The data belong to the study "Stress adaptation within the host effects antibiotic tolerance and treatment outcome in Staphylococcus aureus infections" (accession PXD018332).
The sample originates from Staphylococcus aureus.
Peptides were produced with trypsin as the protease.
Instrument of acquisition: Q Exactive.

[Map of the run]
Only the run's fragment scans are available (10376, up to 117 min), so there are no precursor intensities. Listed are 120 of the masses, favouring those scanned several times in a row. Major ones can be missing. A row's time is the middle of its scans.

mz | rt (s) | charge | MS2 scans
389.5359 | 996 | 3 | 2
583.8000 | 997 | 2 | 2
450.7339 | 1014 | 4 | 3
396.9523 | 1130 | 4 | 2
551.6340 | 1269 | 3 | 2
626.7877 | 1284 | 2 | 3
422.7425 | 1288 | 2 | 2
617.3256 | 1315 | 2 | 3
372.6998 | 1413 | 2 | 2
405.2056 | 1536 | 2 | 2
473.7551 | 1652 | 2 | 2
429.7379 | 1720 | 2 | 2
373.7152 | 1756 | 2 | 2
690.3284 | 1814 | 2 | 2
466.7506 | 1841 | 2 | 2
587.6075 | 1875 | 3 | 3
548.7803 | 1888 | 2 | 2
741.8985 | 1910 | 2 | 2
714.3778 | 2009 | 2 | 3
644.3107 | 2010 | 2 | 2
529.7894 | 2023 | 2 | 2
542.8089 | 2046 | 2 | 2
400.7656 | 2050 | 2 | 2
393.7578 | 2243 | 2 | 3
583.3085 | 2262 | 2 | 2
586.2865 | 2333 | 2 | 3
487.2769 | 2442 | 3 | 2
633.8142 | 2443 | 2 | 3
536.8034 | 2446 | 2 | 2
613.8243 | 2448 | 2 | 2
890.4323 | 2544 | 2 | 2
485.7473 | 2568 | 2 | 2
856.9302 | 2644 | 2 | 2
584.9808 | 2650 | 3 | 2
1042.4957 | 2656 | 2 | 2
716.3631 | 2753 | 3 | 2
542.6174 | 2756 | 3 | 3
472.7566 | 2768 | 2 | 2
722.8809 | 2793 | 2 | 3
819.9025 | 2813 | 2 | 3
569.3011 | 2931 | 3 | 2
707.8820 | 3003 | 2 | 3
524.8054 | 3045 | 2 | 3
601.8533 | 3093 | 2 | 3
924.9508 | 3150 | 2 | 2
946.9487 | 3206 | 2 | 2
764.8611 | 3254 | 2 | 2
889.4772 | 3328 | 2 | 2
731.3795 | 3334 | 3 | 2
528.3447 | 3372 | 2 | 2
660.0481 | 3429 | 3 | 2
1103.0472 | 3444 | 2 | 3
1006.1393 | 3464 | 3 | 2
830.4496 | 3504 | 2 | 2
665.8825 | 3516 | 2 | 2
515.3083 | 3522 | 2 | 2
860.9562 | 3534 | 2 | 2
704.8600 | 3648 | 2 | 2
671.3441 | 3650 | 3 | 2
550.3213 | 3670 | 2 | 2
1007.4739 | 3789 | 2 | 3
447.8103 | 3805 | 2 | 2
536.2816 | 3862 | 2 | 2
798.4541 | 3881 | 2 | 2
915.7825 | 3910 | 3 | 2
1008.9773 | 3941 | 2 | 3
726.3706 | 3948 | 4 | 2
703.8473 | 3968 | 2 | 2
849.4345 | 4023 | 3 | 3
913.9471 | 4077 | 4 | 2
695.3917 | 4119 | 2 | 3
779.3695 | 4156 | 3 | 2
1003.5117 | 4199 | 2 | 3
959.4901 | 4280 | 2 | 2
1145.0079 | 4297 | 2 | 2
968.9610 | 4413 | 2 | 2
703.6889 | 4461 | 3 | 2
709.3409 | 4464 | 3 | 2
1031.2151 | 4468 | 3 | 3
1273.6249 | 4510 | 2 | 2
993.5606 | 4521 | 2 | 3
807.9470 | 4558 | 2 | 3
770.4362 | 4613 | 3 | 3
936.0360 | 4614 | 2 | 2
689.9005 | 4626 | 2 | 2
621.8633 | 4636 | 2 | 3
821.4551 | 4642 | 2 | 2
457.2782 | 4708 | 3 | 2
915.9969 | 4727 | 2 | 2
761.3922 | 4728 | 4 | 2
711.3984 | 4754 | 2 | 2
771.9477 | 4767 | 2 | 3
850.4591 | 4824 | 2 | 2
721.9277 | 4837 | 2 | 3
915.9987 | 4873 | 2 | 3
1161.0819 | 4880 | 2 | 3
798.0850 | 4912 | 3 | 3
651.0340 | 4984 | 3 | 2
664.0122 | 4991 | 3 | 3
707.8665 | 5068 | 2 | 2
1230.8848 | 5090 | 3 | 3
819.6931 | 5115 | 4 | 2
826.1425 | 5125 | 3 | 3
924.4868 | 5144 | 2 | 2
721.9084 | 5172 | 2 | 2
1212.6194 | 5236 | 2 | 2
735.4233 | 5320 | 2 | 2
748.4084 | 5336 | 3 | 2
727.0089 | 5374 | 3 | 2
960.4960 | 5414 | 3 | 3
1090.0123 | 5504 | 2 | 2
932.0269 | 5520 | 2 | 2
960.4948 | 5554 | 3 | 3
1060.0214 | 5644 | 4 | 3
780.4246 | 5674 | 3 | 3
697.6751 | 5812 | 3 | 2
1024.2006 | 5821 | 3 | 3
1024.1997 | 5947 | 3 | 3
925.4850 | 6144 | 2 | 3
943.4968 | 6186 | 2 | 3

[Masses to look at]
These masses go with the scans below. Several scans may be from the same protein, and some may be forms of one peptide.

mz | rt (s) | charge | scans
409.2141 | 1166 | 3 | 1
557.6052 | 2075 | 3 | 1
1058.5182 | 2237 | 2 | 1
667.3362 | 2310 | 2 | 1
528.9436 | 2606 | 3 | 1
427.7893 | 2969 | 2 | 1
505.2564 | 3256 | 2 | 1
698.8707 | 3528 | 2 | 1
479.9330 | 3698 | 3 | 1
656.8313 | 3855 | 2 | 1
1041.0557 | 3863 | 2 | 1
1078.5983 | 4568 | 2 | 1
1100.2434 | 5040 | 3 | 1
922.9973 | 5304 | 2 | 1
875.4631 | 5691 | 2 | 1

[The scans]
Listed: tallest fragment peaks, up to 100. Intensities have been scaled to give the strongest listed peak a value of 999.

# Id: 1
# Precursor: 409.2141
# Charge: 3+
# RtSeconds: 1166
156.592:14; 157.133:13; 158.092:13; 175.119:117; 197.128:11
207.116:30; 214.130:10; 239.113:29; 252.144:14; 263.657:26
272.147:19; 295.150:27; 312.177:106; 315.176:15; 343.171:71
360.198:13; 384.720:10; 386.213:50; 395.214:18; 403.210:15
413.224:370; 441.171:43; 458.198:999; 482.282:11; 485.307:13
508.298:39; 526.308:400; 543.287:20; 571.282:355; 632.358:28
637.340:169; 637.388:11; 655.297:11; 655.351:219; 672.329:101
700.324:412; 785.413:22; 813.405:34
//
Annotation: 175.119 y1 +R | 312.177 y2 +H | 156.592 y2++ | 413.224 y3 +T | 207.116 y3++ | 526.308 y4 +L | 263.657 y4++ | 655.351 y5 +E | 384.720 y6++ +I | 214.130 b2 +RG | 343.171 b3 +E | 458.198 b4 +D | 571.282 b5 +I | 700.324 b6 +E | 813.405 b7 +L | 158.092 y1-NH3 | 295.150 y2-NH3 | 395.214 y3-H2O | 508.298 y4-H2O | 637.340 y5-H2O | 441.171 b4-NH3 | 315.176 a3 | 543.287 a5 | 672.329 a6 | 785.413 a7 | 403.210 precursor-H2O+++ | 239.113 internal TH
Proposed peptides:
  RGEDIELTHR | almost certain, 99%

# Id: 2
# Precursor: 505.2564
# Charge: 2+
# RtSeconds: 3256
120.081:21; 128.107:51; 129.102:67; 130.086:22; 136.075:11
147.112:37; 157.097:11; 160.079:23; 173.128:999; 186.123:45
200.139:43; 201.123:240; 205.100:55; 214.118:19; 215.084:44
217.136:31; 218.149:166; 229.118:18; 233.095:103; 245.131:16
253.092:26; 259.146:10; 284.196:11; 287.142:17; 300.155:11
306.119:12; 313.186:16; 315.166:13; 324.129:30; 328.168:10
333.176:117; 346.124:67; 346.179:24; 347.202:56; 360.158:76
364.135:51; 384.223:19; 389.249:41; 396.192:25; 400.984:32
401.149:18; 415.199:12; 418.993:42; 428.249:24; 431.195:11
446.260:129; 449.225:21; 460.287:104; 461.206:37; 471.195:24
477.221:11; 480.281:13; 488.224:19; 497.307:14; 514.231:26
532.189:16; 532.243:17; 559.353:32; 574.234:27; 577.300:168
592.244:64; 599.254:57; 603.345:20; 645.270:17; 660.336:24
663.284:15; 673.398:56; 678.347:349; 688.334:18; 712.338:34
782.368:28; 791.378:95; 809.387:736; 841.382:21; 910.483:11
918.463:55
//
Annotation: 147.112 y1 +K | 218.149 y2 +A | 333.176 y3 +D | 446.260 y4 +L | 577.300 y5 +M | 678.347 y6 +T | 809.387 y7 +M | 201.123 b2 +SI | 129.102 y1-H2O | 130.086 y1-NH3 | 200.139 y2-H2O | 315.166 y3-H2O | 428.249 y4-H2O | 660.336 y6-H2O | 791.378 y7-H2O | 396.192 y7-H2O++ | 415.199 b4-H2O | 173.128 a2 | 205.100 internal MT-CO | 215.084 internal MT-H2O | 217.136 internal IM-CO | 229.118 internal LD | 233.095 internal MT | 245.131 internal IM | 300.155 internal LDA | 328.168 internal IMT-H2O | 346.124 internal MTM-H2O | 346.179 internal IMT | 360.158 internal MLD | 364.135 internal MTM | 431.195 internal MLDA | 461.206 internal TMLD | 477.221 internal IMTM
Proposed peptides:
  SIMTMLDAK | almost certain, 99%

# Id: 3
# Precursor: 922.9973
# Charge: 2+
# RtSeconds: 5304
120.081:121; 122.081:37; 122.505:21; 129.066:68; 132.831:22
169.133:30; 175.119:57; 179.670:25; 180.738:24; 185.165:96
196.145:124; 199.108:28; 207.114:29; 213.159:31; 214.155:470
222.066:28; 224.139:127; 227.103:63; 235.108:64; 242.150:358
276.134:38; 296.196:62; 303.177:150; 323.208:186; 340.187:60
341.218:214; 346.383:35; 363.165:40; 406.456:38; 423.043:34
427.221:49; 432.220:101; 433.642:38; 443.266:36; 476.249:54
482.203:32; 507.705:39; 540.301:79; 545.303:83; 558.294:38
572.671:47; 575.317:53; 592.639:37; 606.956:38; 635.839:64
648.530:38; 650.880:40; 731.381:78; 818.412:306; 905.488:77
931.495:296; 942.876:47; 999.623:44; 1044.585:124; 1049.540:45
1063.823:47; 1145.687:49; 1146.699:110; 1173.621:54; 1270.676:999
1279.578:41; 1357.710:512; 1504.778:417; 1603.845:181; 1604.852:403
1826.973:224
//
Annotation: 175.119 y1 +R | 303.177 y2 +Q | 432.220 y3 +E | 545.303 y4 +I | 731.381 y5 +W | 818.412 y6 +S | 931.495 y7 +L | 1044.585 y8 +I | 1173.621 y9 +E | 1270.676 y10 +P | 635.839 y10++ | 1357.710 y11 +S | 1504.778 y12 +F | 1603.845 y13 +V | 242.150 b2 +QI | 341.218 b3 +V | 575.317 b5 +FS | 224.139 b2-H2O | 323.208 b3-H2O | 558.294 b5-NH3 | 214.155 a2 | 185.165 internal IV-CO | 199.108 internal PE-CO | 207.114 internal FS-CO | 213.159 internal IV | 227.103 internal PE | 235.108 internal FS | 340.187 internal PEI | 427.221 internal SPEI | 540.301 internal PEILS | 120.081 imm F
Proposed peptides:
  QIVFSPEILSWIEQR | almost certain, 99%

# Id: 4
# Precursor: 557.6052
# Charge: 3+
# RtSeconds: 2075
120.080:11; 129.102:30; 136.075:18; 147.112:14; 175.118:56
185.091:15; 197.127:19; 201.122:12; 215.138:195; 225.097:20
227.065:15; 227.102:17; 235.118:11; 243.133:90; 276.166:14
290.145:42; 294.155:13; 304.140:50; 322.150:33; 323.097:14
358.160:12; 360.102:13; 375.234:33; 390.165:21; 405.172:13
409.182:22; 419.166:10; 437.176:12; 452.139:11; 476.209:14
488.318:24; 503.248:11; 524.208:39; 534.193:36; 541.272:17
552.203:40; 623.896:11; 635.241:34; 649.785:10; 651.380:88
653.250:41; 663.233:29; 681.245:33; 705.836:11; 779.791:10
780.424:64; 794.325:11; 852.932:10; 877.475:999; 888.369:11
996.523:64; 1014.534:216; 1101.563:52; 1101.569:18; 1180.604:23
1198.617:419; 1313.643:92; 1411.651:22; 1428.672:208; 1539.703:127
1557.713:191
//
Annotation: 175.118 y1 +R | 276.166 y2 +T | 375.234 y3 +V | 488.318 y4 +I | 651.380 y5 +Y | 780.424 y6 +E | 877.475 y7 +P | 1014.534 y8 +H | 1101.569 y9 +S | 1198.617 y10 +P | 1313.643 y11 +D | 1428.672 y12 +D | 1557.713 y13 +E | 243.133 b2 +IE | 358.160 b3 +D | 794.325 b7 | 996.523 y8-H2O | 1180.604 y10-H2O | 1411.651 y12-NH3 | 705.836 y12-H2O++ | 1539.703 y13-H2O | 215.138 a2 | 185.091 internal PS | 201.122 internal VT | 225.097 internal SH | 227.102 internal PE | 235.118 internal HP | 304.140 internal PSH-H2O | 322.150 internal PSH | 360.102 internal EDD | 390.165 internal PEY | 437.176 internal DPSH | 503.248 internal PEYI | 136.075 imm Y
Proposed peptides:
  IEDDPSHPEYIVTR | almost certain, 99%

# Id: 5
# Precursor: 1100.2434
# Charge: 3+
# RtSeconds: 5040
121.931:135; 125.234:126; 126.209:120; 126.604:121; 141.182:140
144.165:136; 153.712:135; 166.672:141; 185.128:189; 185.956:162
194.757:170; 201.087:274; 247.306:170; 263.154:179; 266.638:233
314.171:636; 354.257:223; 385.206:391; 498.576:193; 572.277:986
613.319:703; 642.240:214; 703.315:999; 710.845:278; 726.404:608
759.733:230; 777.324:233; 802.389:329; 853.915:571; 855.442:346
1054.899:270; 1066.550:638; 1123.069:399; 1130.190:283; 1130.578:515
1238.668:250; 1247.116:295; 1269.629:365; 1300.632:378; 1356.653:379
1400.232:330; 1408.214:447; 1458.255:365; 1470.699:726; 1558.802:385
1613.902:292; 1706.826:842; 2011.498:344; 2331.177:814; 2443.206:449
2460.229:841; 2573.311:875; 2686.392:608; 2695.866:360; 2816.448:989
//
Annotation: 572.277 y5 | 703.315 y6 +M | 802.389 y7 +V | 1269.629 y11 | 1356.653 y12 +S | 1470.699 y13 +N | 1706.826 y15 +HV | 853.915 y15++ | 1066.550 y19++ | 1130.578 y20++ +Q | 2331.177 y21 +A | 2460.229 y22 +E | 2573.311 y23 +L | 2686.392 y24 +L | 1408.214 y25++ +E | 185.128 b2 +AL | 314.171 b3 +E | 385.206 b4 +A | 613.319 b6 +VE | 726.404 b7 +L | 1238.668 b12 | 2443.206 y22-NH3 | 201.087 internal EA
Proposed peptides:
  ALEAVELLEAQALQIHVNSPQELVMPEGNR | almost certain, 99%

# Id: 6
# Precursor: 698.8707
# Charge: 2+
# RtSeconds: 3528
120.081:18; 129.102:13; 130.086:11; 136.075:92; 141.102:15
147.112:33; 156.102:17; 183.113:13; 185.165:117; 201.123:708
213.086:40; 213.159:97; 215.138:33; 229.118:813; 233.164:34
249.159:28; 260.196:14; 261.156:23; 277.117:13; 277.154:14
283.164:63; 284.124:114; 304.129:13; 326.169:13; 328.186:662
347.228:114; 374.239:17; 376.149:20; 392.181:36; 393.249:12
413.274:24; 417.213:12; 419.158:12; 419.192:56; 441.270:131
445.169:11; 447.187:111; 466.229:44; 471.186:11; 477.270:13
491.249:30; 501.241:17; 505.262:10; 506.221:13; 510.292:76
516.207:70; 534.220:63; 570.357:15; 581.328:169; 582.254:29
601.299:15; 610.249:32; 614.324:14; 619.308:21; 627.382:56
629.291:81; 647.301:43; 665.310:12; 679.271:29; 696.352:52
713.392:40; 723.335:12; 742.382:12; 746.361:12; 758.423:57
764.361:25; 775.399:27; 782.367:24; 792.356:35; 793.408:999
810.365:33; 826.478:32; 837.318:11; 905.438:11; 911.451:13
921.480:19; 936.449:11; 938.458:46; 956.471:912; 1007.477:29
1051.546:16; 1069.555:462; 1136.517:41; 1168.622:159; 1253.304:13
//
Annotation: 147.112 y1 +K | 260.196 y2 +I | 347.228 y3 +S | 510.292 y4 +Y | 581.328 y5 +A | 696.352 y6 +D | 793.408 y7 +P | 956.471 y8 +Y | 1069.555 y9 +I | 1168.622 y10 +V | 229.118 b2 +DI | 328.186 b3 +V | 441.270 b4 +I | 129.102 y1-H2O | 130.086 y1-NH3 | 775.399 y7-H2O | 938.458 y8-H2O | 1051.546 y9-H2O | 201.123 a2 | 413.274 a4 | 185.165 internal IV-CO | 213.086 internal PD | 213.159 internal IV | 249.159 internal IY-CO | 277.154 internal IY | 284.124 internal PDA | 376.149 internal YPD | 447.187 internal YPDA | 534.220 internal PDAYS | 647.301 internal PDAYSI | 136.075 imm Y
Proposed peptides:
  DIVIYPDAYSIK | almost certain, 99%

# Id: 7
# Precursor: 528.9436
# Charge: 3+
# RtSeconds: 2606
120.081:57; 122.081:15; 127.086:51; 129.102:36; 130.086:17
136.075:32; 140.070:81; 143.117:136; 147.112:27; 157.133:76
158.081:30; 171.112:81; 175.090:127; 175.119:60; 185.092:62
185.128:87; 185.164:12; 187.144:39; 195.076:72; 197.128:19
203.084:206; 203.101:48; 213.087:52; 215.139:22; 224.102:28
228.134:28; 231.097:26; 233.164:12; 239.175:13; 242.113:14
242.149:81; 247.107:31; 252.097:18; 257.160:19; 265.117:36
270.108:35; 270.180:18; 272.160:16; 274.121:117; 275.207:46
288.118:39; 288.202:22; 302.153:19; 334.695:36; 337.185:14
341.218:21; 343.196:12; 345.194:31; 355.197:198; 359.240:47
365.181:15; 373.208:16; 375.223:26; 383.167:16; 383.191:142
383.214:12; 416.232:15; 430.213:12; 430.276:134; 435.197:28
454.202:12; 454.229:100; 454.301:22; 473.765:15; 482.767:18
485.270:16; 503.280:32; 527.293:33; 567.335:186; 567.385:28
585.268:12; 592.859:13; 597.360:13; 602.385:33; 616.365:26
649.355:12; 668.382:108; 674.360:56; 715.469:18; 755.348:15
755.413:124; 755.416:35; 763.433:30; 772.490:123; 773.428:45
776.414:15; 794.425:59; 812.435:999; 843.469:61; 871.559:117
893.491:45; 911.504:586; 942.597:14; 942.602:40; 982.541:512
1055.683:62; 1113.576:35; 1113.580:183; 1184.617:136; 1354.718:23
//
Annotation: 175.119 y1 +R | 288.202 y2 +L | 359.240 y3 +A | 430.276 y4 +A | 567.335 y5 +H | 668.382 y6 +T | 334.695 y6++ | 755.416 y7 +S | 812.435 y8 +G | 911.504 y9 +V | 982.541 y10 +A | 1113.580 y11 +M | 1184.617 y12 +A | 649.355 y13++ +L | 1354.718 y14 +G | 231.097 b2 +ET | 288.118 b3 +G | 794.425 y8-H2O | 893.491 y9-H2O | 482.767 y10-H2O++ | 213.087 b2-H2O | 270.108 b3-H2O | 383.191 b4-H2O | 454.229 b5-H2O | 585.268 b6-H2O | 203.101 a2 | 143.117 internal GL-CO | 157.133 internal LA-CO | 171.112 internal GL | 175.090 internal AM-CO | 185.128 internal LA | 203.084 internal AM | 228.134 internal AVG | 242.149 internal GLA | 272.160 internal TGL | 274.121 internal AMA | 302.153 internal MAV | 343.196 internal TGLA | 383.167 internal GSTH
Proposed peptides:
  ETGLAMAVGSTHAALR | almost certain, 99%

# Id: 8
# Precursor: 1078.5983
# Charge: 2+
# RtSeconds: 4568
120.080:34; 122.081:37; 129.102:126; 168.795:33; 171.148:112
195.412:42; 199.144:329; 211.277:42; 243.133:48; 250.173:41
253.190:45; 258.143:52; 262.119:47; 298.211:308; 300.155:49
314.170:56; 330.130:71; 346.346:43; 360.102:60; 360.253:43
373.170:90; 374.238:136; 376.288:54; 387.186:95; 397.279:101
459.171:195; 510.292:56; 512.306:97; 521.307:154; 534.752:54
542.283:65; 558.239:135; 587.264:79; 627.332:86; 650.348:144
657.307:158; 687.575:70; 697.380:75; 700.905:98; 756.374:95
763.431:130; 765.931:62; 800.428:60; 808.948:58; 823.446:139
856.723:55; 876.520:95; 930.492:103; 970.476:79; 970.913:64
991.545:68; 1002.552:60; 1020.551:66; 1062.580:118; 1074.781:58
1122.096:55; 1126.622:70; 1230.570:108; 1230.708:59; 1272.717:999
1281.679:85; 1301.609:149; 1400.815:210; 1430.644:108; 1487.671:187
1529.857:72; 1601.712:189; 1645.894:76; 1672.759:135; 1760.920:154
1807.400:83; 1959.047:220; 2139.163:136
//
Annotation: 374.238 y3 +NLK | 521.307 y4 +F | 650.348 y5 +E | 763.431 y6 +L | 876.520 y7 +I | 991.545 y8 +D | 1062.580 y9 +A | 1272.717 y11 +PI | 1400.815 y12 +K | 700.905 y12++ | 1529.857 y13 +E | 199.144 b2 +VV | 298.211 b3 +V | 397.279 b4 +V | 512.306 b5 +D | 627.332 b6 +D | 756.374 b7 +E | 697.380 b13++ | 129.102 y1-H2O | 1020.551 y18-NH3++ | 171.148 a2 | 243.133 internal LE | 262.119 internal FN | 300.155 internal IAD | 314.170 internal VVD | 330.130 internal VDD | 360.102 internal DDE | 459.171 internal VDDE | 510.292 internal PIADI | 120.080 imm F
Proposed peptides:
  VVVVDDEKPIADILEFNLK | almost certain, 99%
Probably co-isolated: AVSDLANGEAEMSFEAFLEK [z=2] - 258.143 b3 | 373.170 b4 | 1230.570 y10 | 1301.609 y11 | 1430.644 y12 | 1487.671 y13 | 1601.712 y14

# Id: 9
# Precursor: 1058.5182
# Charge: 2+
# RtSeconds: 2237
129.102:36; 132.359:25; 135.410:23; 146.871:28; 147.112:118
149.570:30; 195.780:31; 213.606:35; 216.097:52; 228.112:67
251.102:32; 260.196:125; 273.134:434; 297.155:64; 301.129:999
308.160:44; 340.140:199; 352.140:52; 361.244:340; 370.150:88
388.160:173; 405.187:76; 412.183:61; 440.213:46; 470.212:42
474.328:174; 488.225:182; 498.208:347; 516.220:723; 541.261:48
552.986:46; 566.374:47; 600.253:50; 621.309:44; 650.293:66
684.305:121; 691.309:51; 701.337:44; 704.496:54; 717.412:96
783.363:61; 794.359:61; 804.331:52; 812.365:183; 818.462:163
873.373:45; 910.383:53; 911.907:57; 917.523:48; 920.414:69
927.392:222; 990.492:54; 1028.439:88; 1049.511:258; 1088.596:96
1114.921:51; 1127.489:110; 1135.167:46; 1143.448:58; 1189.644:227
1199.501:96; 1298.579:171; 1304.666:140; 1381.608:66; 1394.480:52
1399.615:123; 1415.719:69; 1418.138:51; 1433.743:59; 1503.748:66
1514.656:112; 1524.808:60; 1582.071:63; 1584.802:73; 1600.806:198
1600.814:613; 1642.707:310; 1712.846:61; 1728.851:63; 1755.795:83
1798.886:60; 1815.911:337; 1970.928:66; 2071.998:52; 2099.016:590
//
Annotation: 147.112 y1 +K | 260.196 y2 +I | 361.244 y3 +T | 474.328 y4 +I | 717.412 y6 +NE | 818.462 y7 +T | 917.523 y8 +V | 1088.596 y10 +GN | 1189.644 y11 +T | 1304.666 y12 +D | 1503.748 y14 +AQ | 1600.814 y15 +P | 1728.851 y16 +Q | 1815.911 y17 +S | 301.129 b2 +HY | 388.160 b3 +S | 516.220 b4 +Q | 684.305 b6 +PA | 812.365 b7 +Q | 927.392 b8 +D | 1028.439 b9 +T | 1199.501 b11 +GN | 600.253 b11++ | 1298.579 b12 +V | 1399.615 b13 +T | 1642.707 b15 +NE | 1755.795 b16 +I | 129.102 y1-H2O | 1798.886 y17-NH3 | 370.150 b3-H2O | 498.208 b4-H2O | 794.359 b7-H2O | 1381.608 b13-H2O | 691.309 b13-H2O++ | 920.414 b17-NH3++ | 273.134 a2 | 488.225 a4 | 1049.511 precursor-H2O++ | 216.097 internal SQ | 251.102 internal YS | 297.155 internal QPA | 412.183 internal PAQD
Proposed peptides:
  HYSQPAQDTGNVTNEITIK | almost certain, 99%

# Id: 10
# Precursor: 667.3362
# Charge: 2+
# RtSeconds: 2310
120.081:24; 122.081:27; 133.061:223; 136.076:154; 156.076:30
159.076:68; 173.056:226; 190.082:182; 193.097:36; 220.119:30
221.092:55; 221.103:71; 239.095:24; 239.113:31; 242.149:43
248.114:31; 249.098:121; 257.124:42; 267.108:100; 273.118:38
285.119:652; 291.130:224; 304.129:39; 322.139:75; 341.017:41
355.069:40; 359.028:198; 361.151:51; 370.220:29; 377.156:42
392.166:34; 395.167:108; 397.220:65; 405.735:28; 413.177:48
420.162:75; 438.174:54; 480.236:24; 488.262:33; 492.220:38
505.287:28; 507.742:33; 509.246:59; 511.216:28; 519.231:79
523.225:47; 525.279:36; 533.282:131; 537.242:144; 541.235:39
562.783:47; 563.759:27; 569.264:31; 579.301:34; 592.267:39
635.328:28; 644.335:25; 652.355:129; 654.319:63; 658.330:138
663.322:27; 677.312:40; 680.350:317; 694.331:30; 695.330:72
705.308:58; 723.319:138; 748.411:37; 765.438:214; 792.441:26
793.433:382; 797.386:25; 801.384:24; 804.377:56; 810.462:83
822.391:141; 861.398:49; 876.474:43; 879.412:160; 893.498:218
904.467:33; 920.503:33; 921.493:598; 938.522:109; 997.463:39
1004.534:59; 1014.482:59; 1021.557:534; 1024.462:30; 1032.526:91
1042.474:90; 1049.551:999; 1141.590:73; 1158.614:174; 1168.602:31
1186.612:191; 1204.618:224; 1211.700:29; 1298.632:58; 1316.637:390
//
Annotation: 285.119 y2 +HE | 413.177 y3 +Q | 541.235 y4 +Q | 654.319 y5 +L | 801.384 y6 +F | 370.220 b4 | 533.282 b5 +Y | 680.350 b6 +F | 793.433 b7 +L | 397.220 b7++ | 921.493 b8 +Q | 1049.551 b9 +Q | 525.279 b9++ | 1186.612 b10 +H | 267.108 y2-H2O | 395.167 y3-H2O | 523.225 y4-H2O | 663.322 b6-NH3 | 904.467 b8-NH3 | 1032.526 b9-NH3 | 1168.602 b10-H2O | 505.287 a5 | 652.355 a6 | 765.438 a7 | 893.498 a8 | 1021.557 a9 | 1158.614 a10 | 658.330 precursor-H2O++ | 193.097 internal GY-CO | 221.092 internal GY | 242.149 internal LQ | 257.124 internal QQ | 120.081 imm F | 136.076 imm Y
Proposed peptides:
  RGVGYFLQQHE | almost certain, 99%

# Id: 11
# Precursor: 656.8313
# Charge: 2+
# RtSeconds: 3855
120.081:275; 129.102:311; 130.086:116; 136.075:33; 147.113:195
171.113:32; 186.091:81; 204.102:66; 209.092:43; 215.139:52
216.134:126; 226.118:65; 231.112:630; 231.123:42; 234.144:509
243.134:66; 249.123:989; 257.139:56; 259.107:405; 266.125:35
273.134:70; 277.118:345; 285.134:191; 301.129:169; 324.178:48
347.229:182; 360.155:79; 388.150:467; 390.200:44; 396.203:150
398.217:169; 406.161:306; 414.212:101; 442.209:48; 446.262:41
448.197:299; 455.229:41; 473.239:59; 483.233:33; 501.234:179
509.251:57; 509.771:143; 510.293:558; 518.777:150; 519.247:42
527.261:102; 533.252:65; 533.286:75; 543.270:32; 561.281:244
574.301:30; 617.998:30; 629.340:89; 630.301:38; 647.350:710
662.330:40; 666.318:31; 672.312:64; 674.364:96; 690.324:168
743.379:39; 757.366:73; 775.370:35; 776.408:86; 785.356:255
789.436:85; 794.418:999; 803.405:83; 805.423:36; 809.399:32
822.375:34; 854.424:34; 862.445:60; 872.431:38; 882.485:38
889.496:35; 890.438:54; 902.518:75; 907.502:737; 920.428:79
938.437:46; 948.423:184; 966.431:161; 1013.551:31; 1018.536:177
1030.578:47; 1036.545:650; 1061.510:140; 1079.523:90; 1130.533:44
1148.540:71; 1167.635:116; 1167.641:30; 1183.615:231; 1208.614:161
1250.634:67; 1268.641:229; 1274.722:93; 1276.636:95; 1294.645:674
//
Annotation: 147.113 y1 +K | 234.144 y2 +S | 347.229 y3 +L | 510.293 y4 +Y | 647.350 y5 +H | 324.178 y5++ | 794.418 y6 +F | 907.502 y7 +L | 1036.545 y8 +E | 518.777 y8++ | 1183.615 y9 +F | 277.118 b2 +EF | 406.161 b3 +E | 519.247 b4 +L | 666.318 b5 +F | 966.431 b7 +HY | 1079.523 b8 +L | 129.102 y1-H2O | 130.086 y1-NH3 | 216.134 y2-H2O | 629.340 y5-H2O | 776.408 y6-H2O | 889.496 y7-H2O | 1018.536 y8-H2O | 509.771 y8-H2O++ | 259.107 b2-H2O | 388.150 b3-H2O | 501.234 b4-H2O | 785.356 b6-H2O | 948.423 b7-H2O | 1061.510 b8-H2O | 1148.540 b9-H2O | 249.123 a2 | 938.437 a7 | 215.139 internal EL-CO | 243.134 internal EL | 257.139 internal FH-CO | 273.134 internal HY-CO | 285.134 internal FH | 301.129 internal HY | 390.200 internal FEL | 398.217 internal LFH | 414.212 internal HYL | 448.197 internal FHY | 527.261 internal ELFH | 561.281 internal LFHY | 120.081 imm F | 136.075 imm Y
Proposed peptides:
  EFELFHYLSK | almost certain, 99%
Probably co-isolated: DKNDDIVHQILTEGLEK [z=3] - 446.262 y4 | 789.436 y7 | 902.518 y8 | 1030.578 y9 | 1167.635 y10

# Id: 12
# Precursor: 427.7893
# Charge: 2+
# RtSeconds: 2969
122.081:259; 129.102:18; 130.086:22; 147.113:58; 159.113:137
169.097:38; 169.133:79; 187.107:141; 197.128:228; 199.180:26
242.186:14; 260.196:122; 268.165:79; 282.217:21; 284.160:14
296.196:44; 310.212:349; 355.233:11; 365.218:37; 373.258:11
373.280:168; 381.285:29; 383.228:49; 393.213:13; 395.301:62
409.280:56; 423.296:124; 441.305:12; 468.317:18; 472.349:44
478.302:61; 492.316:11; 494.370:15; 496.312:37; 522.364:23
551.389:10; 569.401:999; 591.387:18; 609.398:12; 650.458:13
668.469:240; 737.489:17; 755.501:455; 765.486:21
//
Annotation: 147.113 y1 +K | 260.196 y2 +I | 373.280 y3 +I | 472.349 y4 +V | 569.401 y5 +P | 668.469 y6 +V | 755.501 y7 +S | 187.107 b2 +VS | 383.228 b4 +VP | 129.102 y1-H2O | 130.086 y1-NH3 | 242.186 y2-H2O | 737.489 y7-H2O | 169.097 b2-H2O | 268.165 b3-H2O | 365.218 b4-H2O | 159.113 a2 | 355.233 a4 | 169.133 internal VP-CO | 197.128 internal VP | 284.160 internal SVP | 296.196 internal VPV | 310.212 internal PVI | 409.280 internal VPVI | 423.296 internal PVII
Proposed peptides:
  VSVPVIIK | almost certain, 99%

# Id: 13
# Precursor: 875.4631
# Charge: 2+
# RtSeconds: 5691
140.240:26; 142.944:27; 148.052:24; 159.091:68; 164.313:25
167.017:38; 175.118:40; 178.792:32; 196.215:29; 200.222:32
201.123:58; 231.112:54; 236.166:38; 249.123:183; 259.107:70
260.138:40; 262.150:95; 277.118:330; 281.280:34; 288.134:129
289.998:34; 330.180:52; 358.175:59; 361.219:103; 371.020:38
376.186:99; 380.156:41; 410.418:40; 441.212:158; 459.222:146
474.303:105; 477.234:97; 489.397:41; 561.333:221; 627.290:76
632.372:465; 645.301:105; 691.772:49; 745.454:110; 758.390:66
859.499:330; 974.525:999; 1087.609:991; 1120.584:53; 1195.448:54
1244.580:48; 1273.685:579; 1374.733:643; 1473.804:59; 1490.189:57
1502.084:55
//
Annotation: 175.118 y1 +R | 262.150 y2 +S | 361.219 y3 +V | 474.303 y4 +I | 561.333 y5 +S | 632.372 y6 +A | 745.454 y7 +I | 859.499 y8 +N | 974.525 y9 +D | 1087.609 y10 +L | 1273.685 y11 +W | 1374.733 y12 +T | 1473.804 y13 +V | 277.118 b2 +EF | 376.186 b3 +V | 477.234 b4 +T | 259.107 b2-H2O | 358.175 b3-H2O | 459.222 b4-H2O | 645.301 b5-H2O | 758.390 b6-H2O | 249.123 a2 | 201.123 internal VT | 260.138 internal TW-CO | 288.134 internal TW | 159.091 imm W
Proposed peptides:
  EFVTWLDNIASIVSR | almost certain, 99%

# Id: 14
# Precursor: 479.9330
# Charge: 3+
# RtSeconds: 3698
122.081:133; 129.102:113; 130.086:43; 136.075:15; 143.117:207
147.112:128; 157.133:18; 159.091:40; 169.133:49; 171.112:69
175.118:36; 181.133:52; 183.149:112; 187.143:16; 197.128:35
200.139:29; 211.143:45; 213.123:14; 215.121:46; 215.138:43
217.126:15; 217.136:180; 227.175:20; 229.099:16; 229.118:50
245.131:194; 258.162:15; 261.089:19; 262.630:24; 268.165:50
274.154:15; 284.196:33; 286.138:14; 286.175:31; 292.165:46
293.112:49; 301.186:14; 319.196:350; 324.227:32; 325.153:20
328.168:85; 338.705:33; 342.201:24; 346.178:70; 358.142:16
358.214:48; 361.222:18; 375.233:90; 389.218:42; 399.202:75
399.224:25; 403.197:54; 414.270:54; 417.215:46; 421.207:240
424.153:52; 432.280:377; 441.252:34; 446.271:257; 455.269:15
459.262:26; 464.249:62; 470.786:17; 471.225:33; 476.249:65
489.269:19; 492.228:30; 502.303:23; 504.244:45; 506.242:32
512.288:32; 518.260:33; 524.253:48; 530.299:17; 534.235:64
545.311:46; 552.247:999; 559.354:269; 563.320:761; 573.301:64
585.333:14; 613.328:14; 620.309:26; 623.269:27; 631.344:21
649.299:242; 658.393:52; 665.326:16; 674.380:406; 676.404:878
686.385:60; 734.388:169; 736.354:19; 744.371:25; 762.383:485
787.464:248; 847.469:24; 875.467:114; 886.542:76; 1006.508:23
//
Annotation: 147.112 y1 +K | 319.196 y3 +TA | 432.280 y4 +L | 563.320 y5 +M | 676.404 y6 +I | 338.705 y6++ | 886.542 y8 +PI | 292.165 b2 +KY | 421.207 b3 +E | 552.247 b4 +M | 649.299 b5 +P | 325.153 b5++ | 762.383 b6 +I | 875.467 b7 +I | 1006.508 b8 +M | 129.102 y1-H2O | 130.086 y1-NH3 | 200.139 y2-H2O | 301.186 y3-H2O | 414.270 y4-H2O | 545.311 y5-H2O | 658.393 y6-H2O | 274.154 b2-H2O | 403.197 b3-H2O | 534.235 b4-H2O | 744.371 b6-H2O | 524.253 a4 | 734.388 a6 | 847.469 a7 | 183.149 internal PI-CO | 187.143 internal LT-CO | 197.128 internal LT-H2O | 211.143 internal PI | 215.138 internal LT | 217.136 internal IM-CO | 227.175 internal II | 229.099 internal MP | 245.131 internal IM | 261.089 internal EM | 268.165 internal LTA-H2O | 286.175 internal LTA | 293.112 internal YE | 324.227 internal PII | 328.168 internal MLT-H2O | 346.178 internal MLT | 358.142 internal EMP | 358.214 internal IIM | 417.215 internal MLTA | 424.153 internal YEM | 455.269 internal MPII | 459.262 internal IMLT | 471.225 internal EMPI | 136.075 imm Y
Proposed peptides:
  KYEMPIIMLTAK | almost certain, 99%

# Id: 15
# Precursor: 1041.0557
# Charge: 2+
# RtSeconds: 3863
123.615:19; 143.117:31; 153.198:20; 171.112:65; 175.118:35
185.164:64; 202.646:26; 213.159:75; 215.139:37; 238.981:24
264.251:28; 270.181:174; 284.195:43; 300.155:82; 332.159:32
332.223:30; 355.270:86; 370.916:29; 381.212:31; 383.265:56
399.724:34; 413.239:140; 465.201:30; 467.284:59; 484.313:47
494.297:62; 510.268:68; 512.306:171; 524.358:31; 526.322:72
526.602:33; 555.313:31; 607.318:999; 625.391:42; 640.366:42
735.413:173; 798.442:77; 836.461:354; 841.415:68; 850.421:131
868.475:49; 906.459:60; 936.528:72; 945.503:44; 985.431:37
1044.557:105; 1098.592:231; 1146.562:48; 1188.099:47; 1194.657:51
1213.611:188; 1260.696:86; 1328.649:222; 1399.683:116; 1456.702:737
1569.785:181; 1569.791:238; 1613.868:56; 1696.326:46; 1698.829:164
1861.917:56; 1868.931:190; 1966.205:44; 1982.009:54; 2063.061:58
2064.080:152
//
Annotation: 175.118 y1 +R | 510.268 y4 +FST | 607.318 y5 +P | 735.413 y6 +K | 836.461 y7 +T | 1098.592 y9 +YV | 1213.611 y10 +D | 1328.649 y11 +D | 1399.683 y12 +A | 1456.702 y13 +G | 1569.791 y14 +L | 1698.829 y15 +E | 906.459 y16++ +L | 1868.931 y17 +G | 1982.009 y18 +L | 213.159 b2 +VL | 270.181 b3 +G | 383.265 b4 +L | 512.306 b5 +E | 625.391 b6 +L | 868.475 b9 +GAD | 1146.562 b11 +DY | 494.297 b5-H2O | 185.164 a2 | 355.270 a4 | 484.313 a5 | 143.117 internal LG-CO | 171.112 internal LG | 284.195 internal LGL | 300.155 internal GLE | 332.159 internal PFS | 413.239 internal LGLE
Proposed peptides:
  VLGLELGADDYVTKPFSTR | highly likely, 90%

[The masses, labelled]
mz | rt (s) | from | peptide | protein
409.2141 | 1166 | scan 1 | RGEDIELTHR | walR
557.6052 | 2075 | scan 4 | IEDDPSHPEYIVTR | walR
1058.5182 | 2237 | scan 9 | HYSQPAQDTGNVTNEITIK | walR
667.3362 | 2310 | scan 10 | RGVGYFLQQHE | walR
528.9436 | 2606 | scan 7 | ETGLAMAVGSTHAALR | fni
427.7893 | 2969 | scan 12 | VSVPVIIK | fni
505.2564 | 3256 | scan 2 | SIMTMLDAK | fni
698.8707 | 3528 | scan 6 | DIVIYPDAYSIK | walR
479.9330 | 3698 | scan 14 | KYEMPIIMLTAK | walR
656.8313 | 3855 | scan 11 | EFELFHYLSK | walR
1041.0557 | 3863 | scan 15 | VLGLELGADDYVTKPFSTR | walR
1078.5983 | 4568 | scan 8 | VVVVDDEKPIADILEFNLK | walR
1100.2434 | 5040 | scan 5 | ALEAVELLEAQALQIHVNSPQELVMPEGNR | fni
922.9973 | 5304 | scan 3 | QIVFSPEILSWIEQR | fni
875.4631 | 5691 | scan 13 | EFVTWLDNIASIVSR | fni

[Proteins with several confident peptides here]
- Scans 1, 4, 6, 8, 9, 10, 11, 14 and 15: 9 peptides of Transcriptional regulatory protein WalR (walR, Q9RDT5). These scans cover residues 5-23, 71-82, 89-107, 120-150, 152-171 and 209-233 of its 233 residues.
- Scans 2, 3, 5, 7, 12 and 13: 6 peptides of Isopentenyl-diphosphate delta-isomerase (fni, P58052). These scans cover residues 86-101, 134-186, 311-319 and 328-342 of its 349 residues.